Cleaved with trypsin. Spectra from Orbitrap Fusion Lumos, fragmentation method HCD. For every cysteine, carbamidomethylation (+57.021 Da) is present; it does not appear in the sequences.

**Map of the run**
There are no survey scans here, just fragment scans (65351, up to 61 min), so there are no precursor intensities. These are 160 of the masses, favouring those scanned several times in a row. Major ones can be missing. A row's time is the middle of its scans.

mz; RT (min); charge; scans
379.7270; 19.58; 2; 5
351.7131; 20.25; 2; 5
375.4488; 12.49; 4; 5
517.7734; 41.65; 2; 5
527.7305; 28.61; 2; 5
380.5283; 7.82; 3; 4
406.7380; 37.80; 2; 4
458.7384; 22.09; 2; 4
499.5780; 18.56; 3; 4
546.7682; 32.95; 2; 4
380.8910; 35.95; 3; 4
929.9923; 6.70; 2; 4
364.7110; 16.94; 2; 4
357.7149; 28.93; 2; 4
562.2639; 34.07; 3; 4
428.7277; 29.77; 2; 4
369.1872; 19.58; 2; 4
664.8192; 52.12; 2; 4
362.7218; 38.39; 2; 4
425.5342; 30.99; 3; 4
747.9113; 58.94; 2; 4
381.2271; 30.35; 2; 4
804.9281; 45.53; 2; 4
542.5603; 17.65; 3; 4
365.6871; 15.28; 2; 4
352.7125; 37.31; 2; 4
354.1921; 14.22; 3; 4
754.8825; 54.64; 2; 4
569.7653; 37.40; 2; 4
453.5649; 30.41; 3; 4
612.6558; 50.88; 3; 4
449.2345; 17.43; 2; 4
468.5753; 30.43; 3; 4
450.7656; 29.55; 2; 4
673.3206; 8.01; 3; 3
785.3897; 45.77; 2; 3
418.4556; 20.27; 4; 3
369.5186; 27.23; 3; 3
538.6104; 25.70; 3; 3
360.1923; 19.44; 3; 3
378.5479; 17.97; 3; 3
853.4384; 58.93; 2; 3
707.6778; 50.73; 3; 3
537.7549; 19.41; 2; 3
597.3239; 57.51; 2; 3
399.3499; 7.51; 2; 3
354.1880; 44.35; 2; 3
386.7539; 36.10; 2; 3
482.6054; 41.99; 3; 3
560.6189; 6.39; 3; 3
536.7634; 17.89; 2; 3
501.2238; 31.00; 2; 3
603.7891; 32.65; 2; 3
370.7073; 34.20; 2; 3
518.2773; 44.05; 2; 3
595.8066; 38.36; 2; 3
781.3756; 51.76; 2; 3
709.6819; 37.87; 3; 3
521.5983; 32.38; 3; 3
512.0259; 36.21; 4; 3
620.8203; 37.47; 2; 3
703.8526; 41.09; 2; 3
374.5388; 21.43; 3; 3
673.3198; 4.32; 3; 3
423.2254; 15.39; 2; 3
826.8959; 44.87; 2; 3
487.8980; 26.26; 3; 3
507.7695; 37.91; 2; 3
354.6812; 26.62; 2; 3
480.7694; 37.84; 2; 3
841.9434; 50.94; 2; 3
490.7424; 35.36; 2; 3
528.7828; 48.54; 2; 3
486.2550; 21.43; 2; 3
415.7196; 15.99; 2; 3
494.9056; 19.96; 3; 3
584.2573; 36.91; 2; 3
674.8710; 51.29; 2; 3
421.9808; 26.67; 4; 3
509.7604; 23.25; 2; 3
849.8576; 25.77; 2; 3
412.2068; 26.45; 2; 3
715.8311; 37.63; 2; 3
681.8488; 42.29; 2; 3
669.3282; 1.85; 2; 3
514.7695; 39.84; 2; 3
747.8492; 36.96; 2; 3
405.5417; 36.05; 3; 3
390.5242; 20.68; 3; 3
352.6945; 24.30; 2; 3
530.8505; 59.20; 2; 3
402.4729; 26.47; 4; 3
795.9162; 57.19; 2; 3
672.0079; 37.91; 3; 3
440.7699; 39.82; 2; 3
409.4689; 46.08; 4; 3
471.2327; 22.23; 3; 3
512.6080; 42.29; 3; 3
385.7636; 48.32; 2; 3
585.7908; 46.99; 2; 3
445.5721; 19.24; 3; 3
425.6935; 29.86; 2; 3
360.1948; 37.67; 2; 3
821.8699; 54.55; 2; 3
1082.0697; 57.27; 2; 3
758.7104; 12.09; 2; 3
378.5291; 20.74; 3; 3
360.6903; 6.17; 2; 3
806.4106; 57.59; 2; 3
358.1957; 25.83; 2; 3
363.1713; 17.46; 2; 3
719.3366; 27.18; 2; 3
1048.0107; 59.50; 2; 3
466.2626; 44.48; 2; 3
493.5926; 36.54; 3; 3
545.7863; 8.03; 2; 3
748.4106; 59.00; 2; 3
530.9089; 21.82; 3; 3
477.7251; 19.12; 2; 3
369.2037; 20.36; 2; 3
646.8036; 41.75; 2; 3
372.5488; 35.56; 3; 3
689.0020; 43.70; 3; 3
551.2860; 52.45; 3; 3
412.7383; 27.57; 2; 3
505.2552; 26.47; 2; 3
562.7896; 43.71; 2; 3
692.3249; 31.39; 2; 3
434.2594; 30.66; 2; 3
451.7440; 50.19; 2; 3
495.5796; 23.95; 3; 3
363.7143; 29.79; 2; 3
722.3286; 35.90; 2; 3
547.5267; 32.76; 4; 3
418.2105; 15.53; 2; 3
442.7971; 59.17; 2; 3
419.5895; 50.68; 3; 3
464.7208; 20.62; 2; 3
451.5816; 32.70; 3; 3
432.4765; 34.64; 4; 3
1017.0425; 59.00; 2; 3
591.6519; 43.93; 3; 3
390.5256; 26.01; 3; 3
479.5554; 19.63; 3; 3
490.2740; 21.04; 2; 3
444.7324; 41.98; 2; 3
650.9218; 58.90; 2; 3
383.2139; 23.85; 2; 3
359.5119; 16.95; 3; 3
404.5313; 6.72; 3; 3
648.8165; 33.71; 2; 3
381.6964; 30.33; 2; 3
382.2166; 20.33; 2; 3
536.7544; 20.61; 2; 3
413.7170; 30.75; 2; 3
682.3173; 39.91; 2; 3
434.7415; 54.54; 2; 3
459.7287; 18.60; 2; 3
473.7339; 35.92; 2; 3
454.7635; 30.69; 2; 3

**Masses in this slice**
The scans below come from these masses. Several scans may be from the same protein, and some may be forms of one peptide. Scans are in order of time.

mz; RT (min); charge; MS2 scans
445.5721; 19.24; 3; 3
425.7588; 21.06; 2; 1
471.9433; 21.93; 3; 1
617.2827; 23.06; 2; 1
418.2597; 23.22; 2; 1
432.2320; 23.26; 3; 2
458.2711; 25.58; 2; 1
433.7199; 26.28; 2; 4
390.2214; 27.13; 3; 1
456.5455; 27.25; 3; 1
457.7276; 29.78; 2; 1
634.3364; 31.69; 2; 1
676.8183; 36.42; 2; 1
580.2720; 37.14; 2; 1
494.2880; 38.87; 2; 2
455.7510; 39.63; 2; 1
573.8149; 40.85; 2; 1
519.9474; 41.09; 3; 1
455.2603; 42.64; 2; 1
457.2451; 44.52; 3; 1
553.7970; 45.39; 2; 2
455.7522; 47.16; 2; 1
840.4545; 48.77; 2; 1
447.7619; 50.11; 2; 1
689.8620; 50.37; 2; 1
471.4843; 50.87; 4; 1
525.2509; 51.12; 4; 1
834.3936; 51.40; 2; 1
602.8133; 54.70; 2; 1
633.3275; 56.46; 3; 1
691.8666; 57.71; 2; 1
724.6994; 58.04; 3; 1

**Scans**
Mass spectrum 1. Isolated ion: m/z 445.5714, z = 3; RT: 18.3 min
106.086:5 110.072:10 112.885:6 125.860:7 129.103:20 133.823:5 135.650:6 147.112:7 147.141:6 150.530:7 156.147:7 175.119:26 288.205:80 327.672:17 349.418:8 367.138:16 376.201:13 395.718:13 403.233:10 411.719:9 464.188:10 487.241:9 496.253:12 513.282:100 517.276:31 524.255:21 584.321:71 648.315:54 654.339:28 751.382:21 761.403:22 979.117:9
Top candidate: RLQDAPHNDLR
Assignment confidence: secure, 99%
Ion assignments:
  175.119 y1
  288.205 y2
  403.233 y3
  517.276 y4
  654.339 y5
  327.672 y5++
  751.382 y6
  376.201 y6++
  411.719 y7++
  513.282 b4
  584.321 b5
  524.255 b9++
  496.253 b4-NH3
  367.138 internal-HND
  110.072 immonium H

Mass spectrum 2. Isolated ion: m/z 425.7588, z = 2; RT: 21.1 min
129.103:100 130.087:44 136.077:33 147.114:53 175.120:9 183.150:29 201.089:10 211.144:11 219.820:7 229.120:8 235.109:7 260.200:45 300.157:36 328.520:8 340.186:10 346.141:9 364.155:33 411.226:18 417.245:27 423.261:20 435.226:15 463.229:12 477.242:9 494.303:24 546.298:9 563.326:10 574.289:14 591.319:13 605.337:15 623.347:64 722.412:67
Top candidate: KVEAYLK
Assignment confidence: secure, 99%
Ion assignments:
  147.114 y1
  260.200 y2
  423.261 y3
  494.303 y4
  623.347 y5
  722.412 y6
  591.319 b5
  129.103 y1-H2O
  130.087 y1-NH3
  605.337 y5-H2O
  211.144 b2-NH3
  340.186 b3-NH3
  411.226 b4-NH3
  574.289 b5-NH3
  563.326 a5
  417.245 precursor-NH3++
  201.089 internal-EA
  229.120 internal-VE
  235.109 internal-AY
  300.157 internal-VEA
  346.141 internal-EAY-H2O
  364.155 internal-EAY
  477.242 internal-EAYL
  136.077 immonium Y

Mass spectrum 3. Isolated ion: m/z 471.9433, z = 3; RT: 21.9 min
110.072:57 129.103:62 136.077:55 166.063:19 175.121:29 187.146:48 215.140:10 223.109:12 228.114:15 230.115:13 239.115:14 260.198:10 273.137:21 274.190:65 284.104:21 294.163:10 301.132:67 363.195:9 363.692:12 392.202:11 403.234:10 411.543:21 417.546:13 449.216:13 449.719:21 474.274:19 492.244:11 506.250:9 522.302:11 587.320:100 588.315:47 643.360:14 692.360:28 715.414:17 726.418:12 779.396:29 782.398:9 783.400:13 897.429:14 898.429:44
Top candidate: KEITQVKPSEVR
Assignment confidence: secure, 99%
Ion assignments:
  175.121 y1
  274.190 y2
  403.234 y3
  587.320 y5
  294.163 y5++
  715.414 y6
  522.302 y9++
  643.360 y11++

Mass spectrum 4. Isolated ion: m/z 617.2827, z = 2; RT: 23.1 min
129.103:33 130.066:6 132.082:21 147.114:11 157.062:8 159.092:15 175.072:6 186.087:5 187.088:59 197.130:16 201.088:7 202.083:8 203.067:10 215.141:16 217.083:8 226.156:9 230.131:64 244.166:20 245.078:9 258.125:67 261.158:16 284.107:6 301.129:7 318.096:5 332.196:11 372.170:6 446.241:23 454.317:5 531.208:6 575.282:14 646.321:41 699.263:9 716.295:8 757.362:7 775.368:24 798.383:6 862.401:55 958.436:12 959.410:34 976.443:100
Top candidate: AWNSEAENANK
Assignment confidence: secure, 99%
Ion assignments:
  147.114 y1
  261.158 y2
  332.196 y3
  446.241 y4
  575.282 y5
  646.321 y6
  775.368 y7
  862.401 y8
  976.443 y9
  258.125 b2
  372.170 b3
  129.103 y1-H2O
  757.362 y7-H2O
  958.436 y9-H2O
  959.410 y9-NH3
  230.131 a2
  186.087 internal-NA
  201.088 internal-EA
  202.083 internal-NS
  217.083 internal-SE
  301.129 internal-WN
  159.092 immonium W

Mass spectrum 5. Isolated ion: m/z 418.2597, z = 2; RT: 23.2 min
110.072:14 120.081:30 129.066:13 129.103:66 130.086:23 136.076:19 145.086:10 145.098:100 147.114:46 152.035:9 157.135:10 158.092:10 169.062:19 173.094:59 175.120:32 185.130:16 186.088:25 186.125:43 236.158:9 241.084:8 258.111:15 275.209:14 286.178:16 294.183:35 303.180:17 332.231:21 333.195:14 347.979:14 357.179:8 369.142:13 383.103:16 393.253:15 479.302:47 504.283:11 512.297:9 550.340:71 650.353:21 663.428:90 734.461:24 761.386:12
Top candidate: TALAFGKK
Assignment confidence: secure, 99%
Ion assignments:
  147.114 y1
  275.209 y2
  332.231 y3
  479.302 y4
  550.340 y5
  663.428 y6
  734.461 y7
  173.094 b2
  286.178 b3
  504.283 b5
  129.103 y1-H2O
  130.086 y1-NH3
  145.098 a2
  157.135 internal-AL-CO
  185.130 internal-AL
  186.125 internal-GK
  333.195 internal-FGK
  120.081 immonium F

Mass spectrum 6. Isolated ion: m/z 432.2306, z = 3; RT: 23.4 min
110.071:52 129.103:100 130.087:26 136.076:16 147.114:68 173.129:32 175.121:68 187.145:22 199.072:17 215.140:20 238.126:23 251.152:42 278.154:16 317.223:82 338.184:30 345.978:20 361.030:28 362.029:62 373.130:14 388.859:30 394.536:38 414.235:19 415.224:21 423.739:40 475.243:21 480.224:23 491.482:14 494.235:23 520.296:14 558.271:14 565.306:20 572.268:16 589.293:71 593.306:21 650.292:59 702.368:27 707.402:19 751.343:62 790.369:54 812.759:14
Top candidate: LHENVINHYR
Assignment confidence: secure, 99%
Ion assignments:
  175.121 y1
  338.184 y2
  475.243 y3
  238.126 y3++
  589.293 y4
  702.368 y5
  394.536 y9+++
  251.152 b2
  494.235 b4
  593.306 b5
  572.268 y4-NH3
  480.224 internal-HENV
  110.071 immonium H
  136.076 immonium Y

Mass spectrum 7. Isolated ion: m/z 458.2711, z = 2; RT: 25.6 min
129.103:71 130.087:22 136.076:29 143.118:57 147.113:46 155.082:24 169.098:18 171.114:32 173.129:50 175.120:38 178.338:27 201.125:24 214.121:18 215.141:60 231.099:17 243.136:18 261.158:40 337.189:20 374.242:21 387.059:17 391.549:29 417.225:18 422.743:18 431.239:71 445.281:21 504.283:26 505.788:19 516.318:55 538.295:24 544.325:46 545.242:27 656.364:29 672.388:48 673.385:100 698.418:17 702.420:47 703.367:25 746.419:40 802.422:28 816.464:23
Top candidate: VNSVAAINK
Assignment confidence: secure, 99%
Ion assignments:
  147.113 y1
  261.158 y2
  374.242 y3
  445.281 y4
  516.318 y5
  702.420 y7
  816.464 y8
  214.121 b2
  129.103 y1-H2O
  130.087 y1-NH3

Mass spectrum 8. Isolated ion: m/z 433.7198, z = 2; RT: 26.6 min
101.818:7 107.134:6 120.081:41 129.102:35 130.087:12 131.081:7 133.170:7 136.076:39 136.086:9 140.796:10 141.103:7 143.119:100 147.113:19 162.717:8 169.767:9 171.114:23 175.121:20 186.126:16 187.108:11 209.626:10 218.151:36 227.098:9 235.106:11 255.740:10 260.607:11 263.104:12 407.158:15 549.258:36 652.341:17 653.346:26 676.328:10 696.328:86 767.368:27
Top candidate: AVFDSEAK
Assignment confidence: probable, 95%
Ion assignments:
  147.113 y1
  218.151 y2
  549.258 y5
  696.328 y6
  171.114 b2
  129.102 y1-H2O
  130.087 y1-NH3
  143.119 a2
  263.104 internal-FD
  120.081 immonium F

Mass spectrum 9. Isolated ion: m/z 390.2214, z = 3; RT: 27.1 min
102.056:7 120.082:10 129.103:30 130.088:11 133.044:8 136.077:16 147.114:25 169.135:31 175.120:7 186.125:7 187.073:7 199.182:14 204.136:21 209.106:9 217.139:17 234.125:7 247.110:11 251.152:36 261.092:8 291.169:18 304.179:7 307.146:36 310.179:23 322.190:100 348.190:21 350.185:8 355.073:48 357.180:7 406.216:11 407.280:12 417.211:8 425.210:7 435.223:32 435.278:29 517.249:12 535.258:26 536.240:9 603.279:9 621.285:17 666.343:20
Top candidate: IHAIIGESGSGK
Assignment confidence: probable, 90%
Ion assignments:
  147.114 y1
  204.136 y2
  291.169 y3
  348.190 y4
  435.223 y5
  621.285 y7
  251.152 b2
  322.190 b3
  435.278 b4
  129.103 y1-H2O
  130.088 y1-NH3
  186.125 y2-H2O
  417.211 y5-H2O
  603.279 y7-H2O
  304.179 b3-H2O
  407.280 a4
  187.073 internal-GE
  209.106 internal-HA
  102.056 immonium E

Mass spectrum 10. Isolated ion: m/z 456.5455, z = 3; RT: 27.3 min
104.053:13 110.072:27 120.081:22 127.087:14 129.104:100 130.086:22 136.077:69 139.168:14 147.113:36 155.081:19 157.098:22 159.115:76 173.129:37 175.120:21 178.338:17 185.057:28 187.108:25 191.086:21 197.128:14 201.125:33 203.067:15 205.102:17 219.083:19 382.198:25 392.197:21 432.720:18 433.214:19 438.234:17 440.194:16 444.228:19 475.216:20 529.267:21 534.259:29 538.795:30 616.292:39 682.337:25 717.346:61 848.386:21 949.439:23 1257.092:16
Top candidate: M(ox)ASITMTSHNMK
Assignment confidence: secure, 99%
Ion assignments:
  147.113 y1
  392.197 y3
  529.267 y4
  616.292 y5
  717.346 y6
  848.386 y7
  949.439 y8
  475.216 y8++
  219.083 b2
  129.104 y1-H2O
  130.086 y1-NH3
  191.086 a2
  433.214 internal-SITM
  440.194 internal-TSHN
  104.053 immonium M
  110.072 immonium H

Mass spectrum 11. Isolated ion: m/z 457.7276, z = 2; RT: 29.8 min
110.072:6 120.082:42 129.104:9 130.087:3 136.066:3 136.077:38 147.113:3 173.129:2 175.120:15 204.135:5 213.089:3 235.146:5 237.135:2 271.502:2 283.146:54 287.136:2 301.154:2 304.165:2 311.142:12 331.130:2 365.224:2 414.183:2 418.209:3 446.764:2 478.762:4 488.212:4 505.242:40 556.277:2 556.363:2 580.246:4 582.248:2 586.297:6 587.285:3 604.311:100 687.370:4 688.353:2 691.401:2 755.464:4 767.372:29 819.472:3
Top candidate: FYVSNER
Assignment confidence: secure, 99%
Ion assignments:
  175.120 y1
  304.165 y2
  418.209 y3
  505.242 y4
  604.311 y5
  767.372 y6
  311.142 b2
  287.136 y2-NH3
  488.212 y4-NH3
  586.297 y5-H2O
  587.285 y5-NH3
  283.146 a2
  301.154 internal-VSN
  331.130 internal-SNE
  120.082 immonium F
  136.077 immonium Y

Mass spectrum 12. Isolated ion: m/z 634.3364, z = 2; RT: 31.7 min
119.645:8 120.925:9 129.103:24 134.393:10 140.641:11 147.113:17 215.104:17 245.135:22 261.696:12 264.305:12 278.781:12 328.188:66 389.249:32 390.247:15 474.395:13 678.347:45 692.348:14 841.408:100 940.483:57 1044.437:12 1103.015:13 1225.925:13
Top candidate: VDIVYSSN(deam)NKK
Assignment confidence: probable, 95%
Ion assignments:
  147.113 y1
  389.249 y3
  678.347 y6
  841.408 y7
  940.483 y8
  215.104 b2
  328.188 b3
  129.103 y1-H2O

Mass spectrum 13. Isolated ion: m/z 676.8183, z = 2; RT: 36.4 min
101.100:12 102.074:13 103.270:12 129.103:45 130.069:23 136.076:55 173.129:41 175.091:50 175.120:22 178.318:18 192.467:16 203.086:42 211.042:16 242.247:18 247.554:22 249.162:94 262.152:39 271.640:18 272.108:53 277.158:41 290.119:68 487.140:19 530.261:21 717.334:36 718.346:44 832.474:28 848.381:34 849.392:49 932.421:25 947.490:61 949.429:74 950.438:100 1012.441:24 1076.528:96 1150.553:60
Top candidate: MASITMTSHNMK isolated at M+1
Assignment confidence: probable, 90%
Ion assignments:
  717.334 y6
  848.381 y7
  949.429 y8
  203.086 b2
  290.119 b3
  129.103 y1-H2O
  272.108 b3-H2O
  175.091 a2
  849.392 y7 13C
  950.438 y8 13C

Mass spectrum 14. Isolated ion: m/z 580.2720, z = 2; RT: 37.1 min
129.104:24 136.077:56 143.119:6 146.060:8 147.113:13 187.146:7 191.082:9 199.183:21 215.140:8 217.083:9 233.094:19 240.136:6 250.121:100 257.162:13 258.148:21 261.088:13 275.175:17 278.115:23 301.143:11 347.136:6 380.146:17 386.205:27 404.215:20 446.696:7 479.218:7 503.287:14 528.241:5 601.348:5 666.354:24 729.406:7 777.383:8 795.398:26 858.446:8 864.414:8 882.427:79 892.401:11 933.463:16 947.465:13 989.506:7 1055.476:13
Top candidate: NYSEYVEQK
Assignment confidence: secure, 99%
Ion assignments:
  147.113 y1
  275.175 y2
  404.215 y3
  503.287 y4
  666.354 y5
  795.398 y6
  882.427 y7
  278.115 b2
  129.104 y1-H2O
  257.162 y2-H2O
  258.148 y2-NH3
  386.205 y3-H2O
  777.383 y6-H2O
  864.414 y7-H2O
  261.088 b2-NH3
  347.136 b3-H2O
  250.121 a2
  217.083 internal-SE
  380.146 internal-YSE
  479.218 internal-SEYV
  136.077 immonium Y

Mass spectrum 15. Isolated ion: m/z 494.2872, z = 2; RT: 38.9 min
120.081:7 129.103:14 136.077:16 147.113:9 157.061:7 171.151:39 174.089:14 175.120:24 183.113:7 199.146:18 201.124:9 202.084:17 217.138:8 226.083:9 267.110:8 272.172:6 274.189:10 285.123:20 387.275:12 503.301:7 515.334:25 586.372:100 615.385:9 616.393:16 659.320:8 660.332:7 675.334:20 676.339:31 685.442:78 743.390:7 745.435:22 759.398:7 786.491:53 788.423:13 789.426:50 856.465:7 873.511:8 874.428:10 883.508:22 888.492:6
Top candidate: NSTVAQIVR
Assignment confidence: secure, 99%
Ion assignments:
  175.120 y1
  274.189 y2
  387.275 y3
  515.334 y4
  586.372 y5
  685.442 y6
  786.491 y7
  202.084 b2
  285.123 b3-H2O
  174.089 a2
  183.113 internal-TV-H2O
  201.124 internal-TV

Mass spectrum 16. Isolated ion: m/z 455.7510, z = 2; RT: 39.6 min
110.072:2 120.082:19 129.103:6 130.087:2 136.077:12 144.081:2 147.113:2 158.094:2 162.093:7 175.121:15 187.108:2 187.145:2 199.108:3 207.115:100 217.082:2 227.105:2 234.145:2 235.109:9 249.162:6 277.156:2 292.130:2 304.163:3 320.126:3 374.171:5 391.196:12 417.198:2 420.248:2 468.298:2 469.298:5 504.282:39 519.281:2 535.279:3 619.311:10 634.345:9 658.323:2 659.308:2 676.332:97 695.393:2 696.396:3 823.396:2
Top candidate: YLVN(deam)SVSK
Assignment confidence: probable, 85%
Ion assignments:
  147.113 y1
  234.145 y2
  420.248 y4
  535.279 y5
  634.345 y6
  277.156 b2
  129.103 y1-H2O
  130.087 y1-NH3
  249.162 a2
  136.077 immonium Y

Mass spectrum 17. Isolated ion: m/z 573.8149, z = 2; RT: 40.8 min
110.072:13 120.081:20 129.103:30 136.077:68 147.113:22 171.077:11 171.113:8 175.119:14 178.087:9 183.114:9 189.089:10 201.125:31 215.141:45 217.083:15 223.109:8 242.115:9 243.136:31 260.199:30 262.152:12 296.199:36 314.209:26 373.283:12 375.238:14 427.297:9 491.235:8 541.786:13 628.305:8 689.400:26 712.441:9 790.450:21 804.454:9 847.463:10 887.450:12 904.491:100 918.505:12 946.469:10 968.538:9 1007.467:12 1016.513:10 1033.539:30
Top candidate: IENTNSIISR
Assignment confidence: secure, 99%
Ion assignments:
  175.119 y1
  262.152 y2
  375.238 y3
  689.400 y6
  790.450 y7
  904.491 y8
  1033.539 y9
  243.136 b2
  1016.513 y9-NH3
  215.141 a2
  296.199 internal-SII-H2O
  314.209 internal-SII

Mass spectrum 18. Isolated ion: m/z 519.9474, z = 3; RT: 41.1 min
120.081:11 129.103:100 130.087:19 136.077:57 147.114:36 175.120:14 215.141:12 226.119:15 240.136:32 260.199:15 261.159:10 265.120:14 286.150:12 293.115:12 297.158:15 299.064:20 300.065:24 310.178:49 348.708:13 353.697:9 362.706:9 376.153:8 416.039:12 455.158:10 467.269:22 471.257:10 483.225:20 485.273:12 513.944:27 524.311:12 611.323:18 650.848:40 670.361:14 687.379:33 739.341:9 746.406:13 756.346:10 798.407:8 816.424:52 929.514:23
Top candidate: EKGADKIEYTIYK
Assignment confidence: secure, 99%
Ion assignments:
  147.114 y1
  310.178 y2
  524.311 y4
  687.379 y5
  816.424 y6
  929.514 y7
  650.848 y11++
  129.103 y1-H2O
  130.087 y1-NH3
  670.361 y5-NH3
  798.407 y6-H2O
  240.136 b2-H2O
  297.158 b3-H2O
  483.225 b5-H2O
  611.323 b6-H2O
  362.706 b7-H2O++
  513.944 precursor-H2O+++
  215.141 internal-TI
  265.120 internal-YT
  293.115 internal-EY
  136.077 immonium Y

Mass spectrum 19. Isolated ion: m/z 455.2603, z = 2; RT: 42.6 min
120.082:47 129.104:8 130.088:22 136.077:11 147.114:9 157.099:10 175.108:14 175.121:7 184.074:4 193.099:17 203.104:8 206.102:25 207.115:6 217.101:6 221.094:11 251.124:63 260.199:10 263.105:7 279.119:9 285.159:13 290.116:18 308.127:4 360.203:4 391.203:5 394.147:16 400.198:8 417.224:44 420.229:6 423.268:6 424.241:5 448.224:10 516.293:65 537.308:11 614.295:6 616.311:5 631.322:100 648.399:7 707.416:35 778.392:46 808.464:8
Top candidate: TTGINYLK
Assignment confidence: secure, 99%
Ion assignments:
  147.114 y1
  260.199 y2
  423.268 y3
  537.308 y4
  707.416 y6
  808.464 y7
  203.104 b2
  129.104 y1-H2O
  130.088 y1-NH3
  175.108 a2
  136.077 immonium Y
Likely co-fragmented peptide: MFDVGGQR, 2+, precursor 455.22. Ions: y1 175.121, b2 279.119, y3 360.203, b3 394.147, y4 417.224, y5 516.293, y6 631.322, y7 778.392

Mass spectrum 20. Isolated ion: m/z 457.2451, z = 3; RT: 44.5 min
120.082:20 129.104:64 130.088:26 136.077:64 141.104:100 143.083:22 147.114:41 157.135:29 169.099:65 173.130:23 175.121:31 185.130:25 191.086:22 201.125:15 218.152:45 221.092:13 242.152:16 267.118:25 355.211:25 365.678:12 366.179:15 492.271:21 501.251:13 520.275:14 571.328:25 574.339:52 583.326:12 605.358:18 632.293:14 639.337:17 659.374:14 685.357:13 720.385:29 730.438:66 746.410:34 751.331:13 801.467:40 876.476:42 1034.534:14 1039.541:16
Top candidate: PAPATTFTHLDAK
Assignment confidence: favoured, 65%
Ion assignments:
  147.114 y1
  218.152 y2
  583.326 y5
  169.099 b2
  129.104 y1-H2O
  130.088 y1-NH3
  201.125 y2-NH3
  141.104 a2
  685.357 precursor++
  366.179 internal-HLD
  120.082 immonium F

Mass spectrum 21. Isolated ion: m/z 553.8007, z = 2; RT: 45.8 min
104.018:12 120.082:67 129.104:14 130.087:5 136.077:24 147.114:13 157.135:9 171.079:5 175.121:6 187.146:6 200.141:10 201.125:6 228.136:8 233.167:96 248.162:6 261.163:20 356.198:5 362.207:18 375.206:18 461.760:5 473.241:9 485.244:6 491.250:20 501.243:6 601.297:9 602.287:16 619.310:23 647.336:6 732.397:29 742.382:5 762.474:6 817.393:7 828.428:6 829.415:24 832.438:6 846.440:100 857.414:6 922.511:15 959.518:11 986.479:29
Top candidate: FINLQENTK
Assignment confidence: secure, 99%
Ion assignments:
  147.114 y1
  248.162 y2
  362.207 y3
  491.250 y4
  619.310 y5
  732.397 y6
  846.440 y7
  959.518 y8
  261.163 b2
  375.206 b3
  129.104 y1-H2O
  130.087 y1-NH3
  473.241 y4-H2O
  601.297 y5-H2O
  602.287 y5-NH3
  828.428 y7-H2O
  829.415 y7-NH3
  233.167 a2
  200.141 internal-IN-CO
  228.136 internal-IN
  356.198 internal-NLQ
  120.082 immonium F

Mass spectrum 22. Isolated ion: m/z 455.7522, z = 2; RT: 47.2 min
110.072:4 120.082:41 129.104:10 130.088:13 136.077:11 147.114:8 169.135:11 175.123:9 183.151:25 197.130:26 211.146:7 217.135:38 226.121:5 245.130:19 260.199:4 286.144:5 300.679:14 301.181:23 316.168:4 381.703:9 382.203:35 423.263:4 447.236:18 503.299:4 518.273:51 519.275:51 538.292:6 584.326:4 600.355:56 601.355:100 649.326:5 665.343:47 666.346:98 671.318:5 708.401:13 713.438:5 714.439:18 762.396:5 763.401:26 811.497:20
Against scan 19, this peptide measures about 0.98 Da heavier. The peaks in common include scan 19's y1, y2 and y3. Moved by the same mass: that scan's y4 to 538.292, y6 to 708.401.
Top candidate: TTGIN(deam)YLK
Assignment confidence: probable, 90%
Ion assignments:
  147.114 y1
  260.199 y2
  423.263 y3
  538.292 y4
  708.401 y6
  129.104 y1-H2O
  130.088 y1-NH3
  447.236 precursor-NH3++
  136.077 immonium Y

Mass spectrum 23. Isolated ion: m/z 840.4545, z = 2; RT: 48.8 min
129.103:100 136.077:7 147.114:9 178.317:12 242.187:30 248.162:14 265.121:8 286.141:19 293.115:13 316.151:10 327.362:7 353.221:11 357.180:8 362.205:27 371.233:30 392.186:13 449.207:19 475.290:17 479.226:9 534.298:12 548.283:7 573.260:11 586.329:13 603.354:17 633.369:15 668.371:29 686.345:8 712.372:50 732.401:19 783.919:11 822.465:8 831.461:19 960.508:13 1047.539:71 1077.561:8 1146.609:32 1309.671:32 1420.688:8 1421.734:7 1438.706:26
Top candidate: LKEYVSEVEQINTK
Assignment confidence: secure, 99%
Ion assignments:
  147.114 y1
  248.162 y2
  362.205 y3
  475.290 y4
  603.354 y5
  732.401 y6
  831.461 y7
  960.508 y8
  1047.539 y9
  1146.609 y10
  1309.671 y11
  1438.706 y12
  783.919 y13++
  242.187 b2
  371.233 b3
  534.298 b4
  633.369 b5
  1077.561 b9
  129.103 y1-H2O
  586.329 y5-NH3
  1420.688 y12-H2O
  353.221 b3-H2O
  265.121 internal-EY-CO
  293.115 internal-EY
  316.151 internal-VSE
  357.180 internal-VEQ
  392.186 internal-EYV
  136.077 immonium Y

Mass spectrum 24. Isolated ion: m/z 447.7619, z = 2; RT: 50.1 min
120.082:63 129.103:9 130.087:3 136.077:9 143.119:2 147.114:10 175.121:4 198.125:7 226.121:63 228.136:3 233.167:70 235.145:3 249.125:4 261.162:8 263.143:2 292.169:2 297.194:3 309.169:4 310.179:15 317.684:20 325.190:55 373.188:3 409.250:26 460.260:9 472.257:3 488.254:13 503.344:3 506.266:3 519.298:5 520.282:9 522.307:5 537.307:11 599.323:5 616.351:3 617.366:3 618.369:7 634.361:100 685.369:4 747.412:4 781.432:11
Top candidate: IFPQVYK
Assignment confidence: secure, 99%
Ion assignments:
  147.114 y1
  310.179 y2
  409.250 y3
  537.307 y4
  634.361 y5
  317.684 y5++
  781.432 y6
  261.162 b2
  129.103 y1-H2O
  130.087 y1-NH3
  292.169 y2-H2O
  519.298 y4-H2O
  520.282 y4-NH3
  309.169 y5-NH3++
  233.167 a2
  198.125 internal-PQ-CO
  226.121 internal-PQ
  228.136 internal-QV
  235.145 internal-VY-CO
  263.143 internal-VY
  325.190 internal-PQV
  373.188 internal-FPQ
  472.257 internal-FPQV
  488.254 internal-PQVY
  120.082 immonium F
  136.077 immonium Y

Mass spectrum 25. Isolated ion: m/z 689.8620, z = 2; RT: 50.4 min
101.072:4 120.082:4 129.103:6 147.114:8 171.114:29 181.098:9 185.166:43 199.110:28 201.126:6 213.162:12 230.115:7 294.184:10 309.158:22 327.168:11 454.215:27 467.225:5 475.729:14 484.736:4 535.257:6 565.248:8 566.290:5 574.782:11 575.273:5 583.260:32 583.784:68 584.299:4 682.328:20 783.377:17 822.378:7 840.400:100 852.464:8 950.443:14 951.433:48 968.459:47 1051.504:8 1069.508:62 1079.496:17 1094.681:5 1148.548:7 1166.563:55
Top candidate: LVPTQGTVECFK
Assignment confidence: secure, 99%
Ion assignments:
  147.114 y1
  294.184 y2
  454.215 y3
  583.260 y4
  682.328 y5
  783.377 y6
  840.400 y7
  968.459 y8
  484.736 y8++
  1069.508 y9
  535.257 y9++
  1166.563 y10
  583.784 y10++
  213.162 b2
  129.103 y1-H2O
  565.248 y4-H2O
  950.443 y8-H2O
  951.433 y8-NH3
  475.729 y8-H2O++
  1051.504 y9-H2O
  1148.548 y10-H2O
  574.782 y10-H2O++
  575.273 y10-NH3++
  185.166 a2
  171.114 internal-PT-CO
  181.098 internal-PT-H2O
  199.110 internal-PT
  201.126 internal-TV
  230.115 internal-TQ
  309.158 internal-PTQ-H2O
  327.168 internal-PTQ
  101.072 immonium Q
  120.082 immonium F

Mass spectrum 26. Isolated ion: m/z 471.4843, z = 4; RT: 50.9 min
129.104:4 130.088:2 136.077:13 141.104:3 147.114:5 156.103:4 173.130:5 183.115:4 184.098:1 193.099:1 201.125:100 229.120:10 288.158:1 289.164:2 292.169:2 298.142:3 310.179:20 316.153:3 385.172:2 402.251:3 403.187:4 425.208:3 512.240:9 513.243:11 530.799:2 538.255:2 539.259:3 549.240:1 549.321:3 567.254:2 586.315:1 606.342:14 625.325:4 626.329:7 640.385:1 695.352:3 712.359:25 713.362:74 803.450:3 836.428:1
Top candidate: MDGYNLESGLYEVHKK
Assignment confidence: probable, 90%
Ion assignments:
  147.114 y1
  640.385 y5
  803.450 y6
  530.799 y9++
  129.104 y1-H2O
  130.088 y1-NH3
  586.315 y10-H2O++
  136.077 immonium Y

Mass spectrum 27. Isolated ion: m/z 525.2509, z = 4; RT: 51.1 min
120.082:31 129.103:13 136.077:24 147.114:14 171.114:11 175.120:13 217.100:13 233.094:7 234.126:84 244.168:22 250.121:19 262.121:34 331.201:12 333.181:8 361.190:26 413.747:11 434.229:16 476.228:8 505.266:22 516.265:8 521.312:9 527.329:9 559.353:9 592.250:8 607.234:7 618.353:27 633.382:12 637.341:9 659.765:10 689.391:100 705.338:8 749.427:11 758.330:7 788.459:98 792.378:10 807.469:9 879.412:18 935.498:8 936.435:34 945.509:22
Top candidate: NYGPEAHEHPDFIM(ox)LSPK
Assignment confidence: uncertain, 60%
Ion assignments:
  147.114 y1
  244.168 y2
  331.201 y3
  129.103 y1-H2O
  250.121 a2
  120.082 immonium F
  136.077 immonium Y

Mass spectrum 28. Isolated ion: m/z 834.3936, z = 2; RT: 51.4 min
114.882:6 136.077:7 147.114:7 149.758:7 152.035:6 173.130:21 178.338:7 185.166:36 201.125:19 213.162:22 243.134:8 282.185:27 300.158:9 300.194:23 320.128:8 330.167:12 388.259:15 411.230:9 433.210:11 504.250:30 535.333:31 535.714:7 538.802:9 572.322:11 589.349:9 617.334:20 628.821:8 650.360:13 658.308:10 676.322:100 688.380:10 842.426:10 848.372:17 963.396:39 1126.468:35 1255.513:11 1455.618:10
Top candidate: LVSIEYN(deam)GDPSSEEK
Assignment confidence: secure, 99%
Ion assignments:
  147.114 y1
  676.322 y6
  848.372 y8
  963.396 y9
  1126.468 y10
  1255.513 y11
  1455.618 y13
  213.162 b2
  300.194 b3
  658.308 y6-H2O
  282.185 b3-H2O
  185.166 a2
  173.130 internal-SI-CO
  201.125 internal-SI
  243.134 internal-IE
  330.167 internal-SIE
  136.077 immonium Y

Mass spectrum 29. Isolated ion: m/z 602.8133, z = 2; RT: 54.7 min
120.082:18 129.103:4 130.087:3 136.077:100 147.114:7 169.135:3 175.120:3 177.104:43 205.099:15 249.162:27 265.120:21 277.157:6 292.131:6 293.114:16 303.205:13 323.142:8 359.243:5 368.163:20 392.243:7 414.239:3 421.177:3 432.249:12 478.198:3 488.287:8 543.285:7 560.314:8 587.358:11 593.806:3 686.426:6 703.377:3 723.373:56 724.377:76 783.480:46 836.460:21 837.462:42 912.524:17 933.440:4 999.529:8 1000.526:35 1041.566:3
Top candidate: YEEPVVEALR
Assignment confidence: probable, 90%
Ion assignments:
  175.120 y1
  359.243 y3
  488.287 y4
  587.358 y5
  686.426 y6
  783.480 y7
  392.243 y7++
  912.524 y8
  1041.566 y9
  293.114 b2
  265.120 a2
  136.077 immonium Y
Likely co-fragmented peptide: GFYIYQEGVK, 2+, precursor 602.31. Ions: y1 147.114, b2 205.099, y3 303.205, b3 368.163, y4 432.249, y6 723.373, y7 836.460, y8 999.529

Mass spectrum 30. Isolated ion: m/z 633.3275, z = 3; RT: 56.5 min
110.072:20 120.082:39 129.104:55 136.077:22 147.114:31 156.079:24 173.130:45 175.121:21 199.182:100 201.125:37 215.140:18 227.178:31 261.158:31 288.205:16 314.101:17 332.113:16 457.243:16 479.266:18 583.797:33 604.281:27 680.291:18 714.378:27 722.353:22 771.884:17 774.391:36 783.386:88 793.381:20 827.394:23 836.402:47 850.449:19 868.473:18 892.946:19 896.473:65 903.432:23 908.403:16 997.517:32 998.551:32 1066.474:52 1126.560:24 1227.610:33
Top candidate: LLEDSLTEFKNEAFNK
Assignment confidence: secure, 99%
Ion assignments:
  147.114 y1
  261.158 y2
  479.266 y4
  722.353 y6
  850.449 y7
  997.517 y8
  1126.560 y9
  1227.610 y10
  771.884 y13++
  836.402 y14++
  892.946 y15++
  227.178 b2
  129.104 y1-H2O
  827.394 y14-H2O++
  199.182 a2
  314.101 internal-EDS-H2O
  332.113 internal-EDS
  120.082 immonium F

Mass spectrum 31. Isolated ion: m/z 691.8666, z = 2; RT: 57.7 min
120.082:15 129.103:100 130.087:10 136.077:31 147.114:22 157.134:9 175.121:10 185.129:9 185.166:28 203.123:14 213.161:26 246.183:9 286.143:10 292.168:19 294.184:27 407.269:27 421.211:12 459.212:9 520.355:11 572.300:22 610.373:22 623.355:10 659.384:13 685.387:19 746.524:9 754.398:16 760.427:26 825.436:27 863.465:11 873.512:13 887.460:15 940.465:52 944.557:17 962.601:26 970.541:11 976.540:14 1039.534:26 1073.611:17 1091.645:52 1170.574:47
Top candidate: LVMVDAMTYAIR
Assignment confidence: secure, 99%
Ion assignments:
  175.121 y1
  623.355 y5
  754.398 y6
  825.436 y7
  940.465 y8
  1039.534 y9
  1170.574 y10
  213.161 b2
  185.166 a2
  286.143 internal-VDA
  136.077 immonium Y

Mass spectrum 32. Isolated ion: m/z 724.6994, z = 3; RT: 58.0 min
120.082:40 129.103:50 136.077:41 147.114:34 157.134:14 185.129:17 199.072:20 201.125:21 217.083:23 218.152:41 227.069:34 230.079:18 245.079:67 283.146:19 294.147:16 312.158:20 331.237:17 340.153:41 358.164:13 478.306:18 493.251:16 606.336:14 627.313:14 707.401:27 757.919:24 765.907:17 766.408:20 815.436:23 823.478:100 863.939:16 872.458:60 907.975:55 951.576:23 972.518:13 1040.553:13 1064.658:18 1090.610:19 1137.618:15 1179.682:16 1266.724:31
Top candidate: EDLANDTFSDLKPTFFIAK
Assignment confidence: probable, 90%
Ion assignments:
  147.114 y1
  218.152 y2
  331.237 y3
  478.306 y4
  823.478 y7
  951.576 y8
  1064.658 y9
  1179.682 y10
  1266.724 y11
  707.401 y12++
  757.919 y13++
  815.436 y14++
  872.458 y15++
  907.975 y16++
  245.079 b2
  358.164 b3
  129.103 y1-H2O
  201.125 y2-NH3
  863.939 y15-NH3++
  227.069 b2-H2O
  340.153 b3-H2O
  217.083 a2
  157.134 internal-LA-CO
  185.129 internal-LA
  230.079 internal-ND
  493.251 internal-PTFF
  606.336 internal-PTFFI
  120.082 immonium F

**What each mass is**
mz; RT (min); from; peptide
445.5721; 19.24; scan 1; RLQDAPHNDLR
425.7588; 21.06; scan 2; KVEAYLK
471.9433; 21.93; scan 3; KEITQVKPSEVR
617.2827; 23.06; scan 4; AWNSEAENANK
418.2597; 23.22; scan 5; TALAFGKK
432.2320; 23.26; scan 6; LHENVINHYR
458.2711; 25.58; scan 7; VNSVAAINK
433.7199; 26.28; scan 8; AVFDSEAK
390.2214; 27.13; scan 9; IHAIIGESGSGK
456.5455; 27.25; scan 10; M(ox)ASITMTSHNMK
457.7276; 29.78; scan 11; FYVSNER
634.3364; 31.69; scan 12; VDIVYSSN(deam)NKK
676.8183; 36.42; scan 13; MASITMTSHNMK isolated at M+1
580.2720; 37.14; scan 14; NYSEYVEQK
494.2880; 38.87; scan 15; NSTVAQIVR
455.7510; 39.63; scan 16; YLVN(deam)SVSK
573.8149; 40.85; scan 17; IENTNSIISR
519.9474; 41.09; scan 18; EKGADKIEYTIYK
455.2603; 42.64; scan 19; TTGINYLK
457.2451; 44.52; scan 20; PAPATTFTHLDAK (uncertain)
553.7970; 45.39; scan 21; FINLQENTK
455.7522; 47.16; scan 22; TTGIN(deam)YLK
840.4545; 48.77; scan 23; LKEYVSEVEQINTK
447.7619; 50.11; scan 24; IFPQVYK
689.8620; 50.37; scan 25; LVPTQGTVECFK
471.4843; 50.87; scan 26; MDGYNLESGLYEVHKK
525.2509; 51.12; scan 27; NYGPEAHEHPDFIM(ox)LSPK (uncertain)
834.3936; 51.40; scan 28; LVSIEYN(deam)GDPSSEEK
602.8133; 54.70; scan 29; YEEPVVEALR
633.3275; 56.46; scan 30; LLEDSLTEFKNEAFNK
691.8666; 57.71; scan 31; LVMVDAMTYAIR
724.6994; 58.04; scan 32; EDLANDTFSDLKPTFFIAK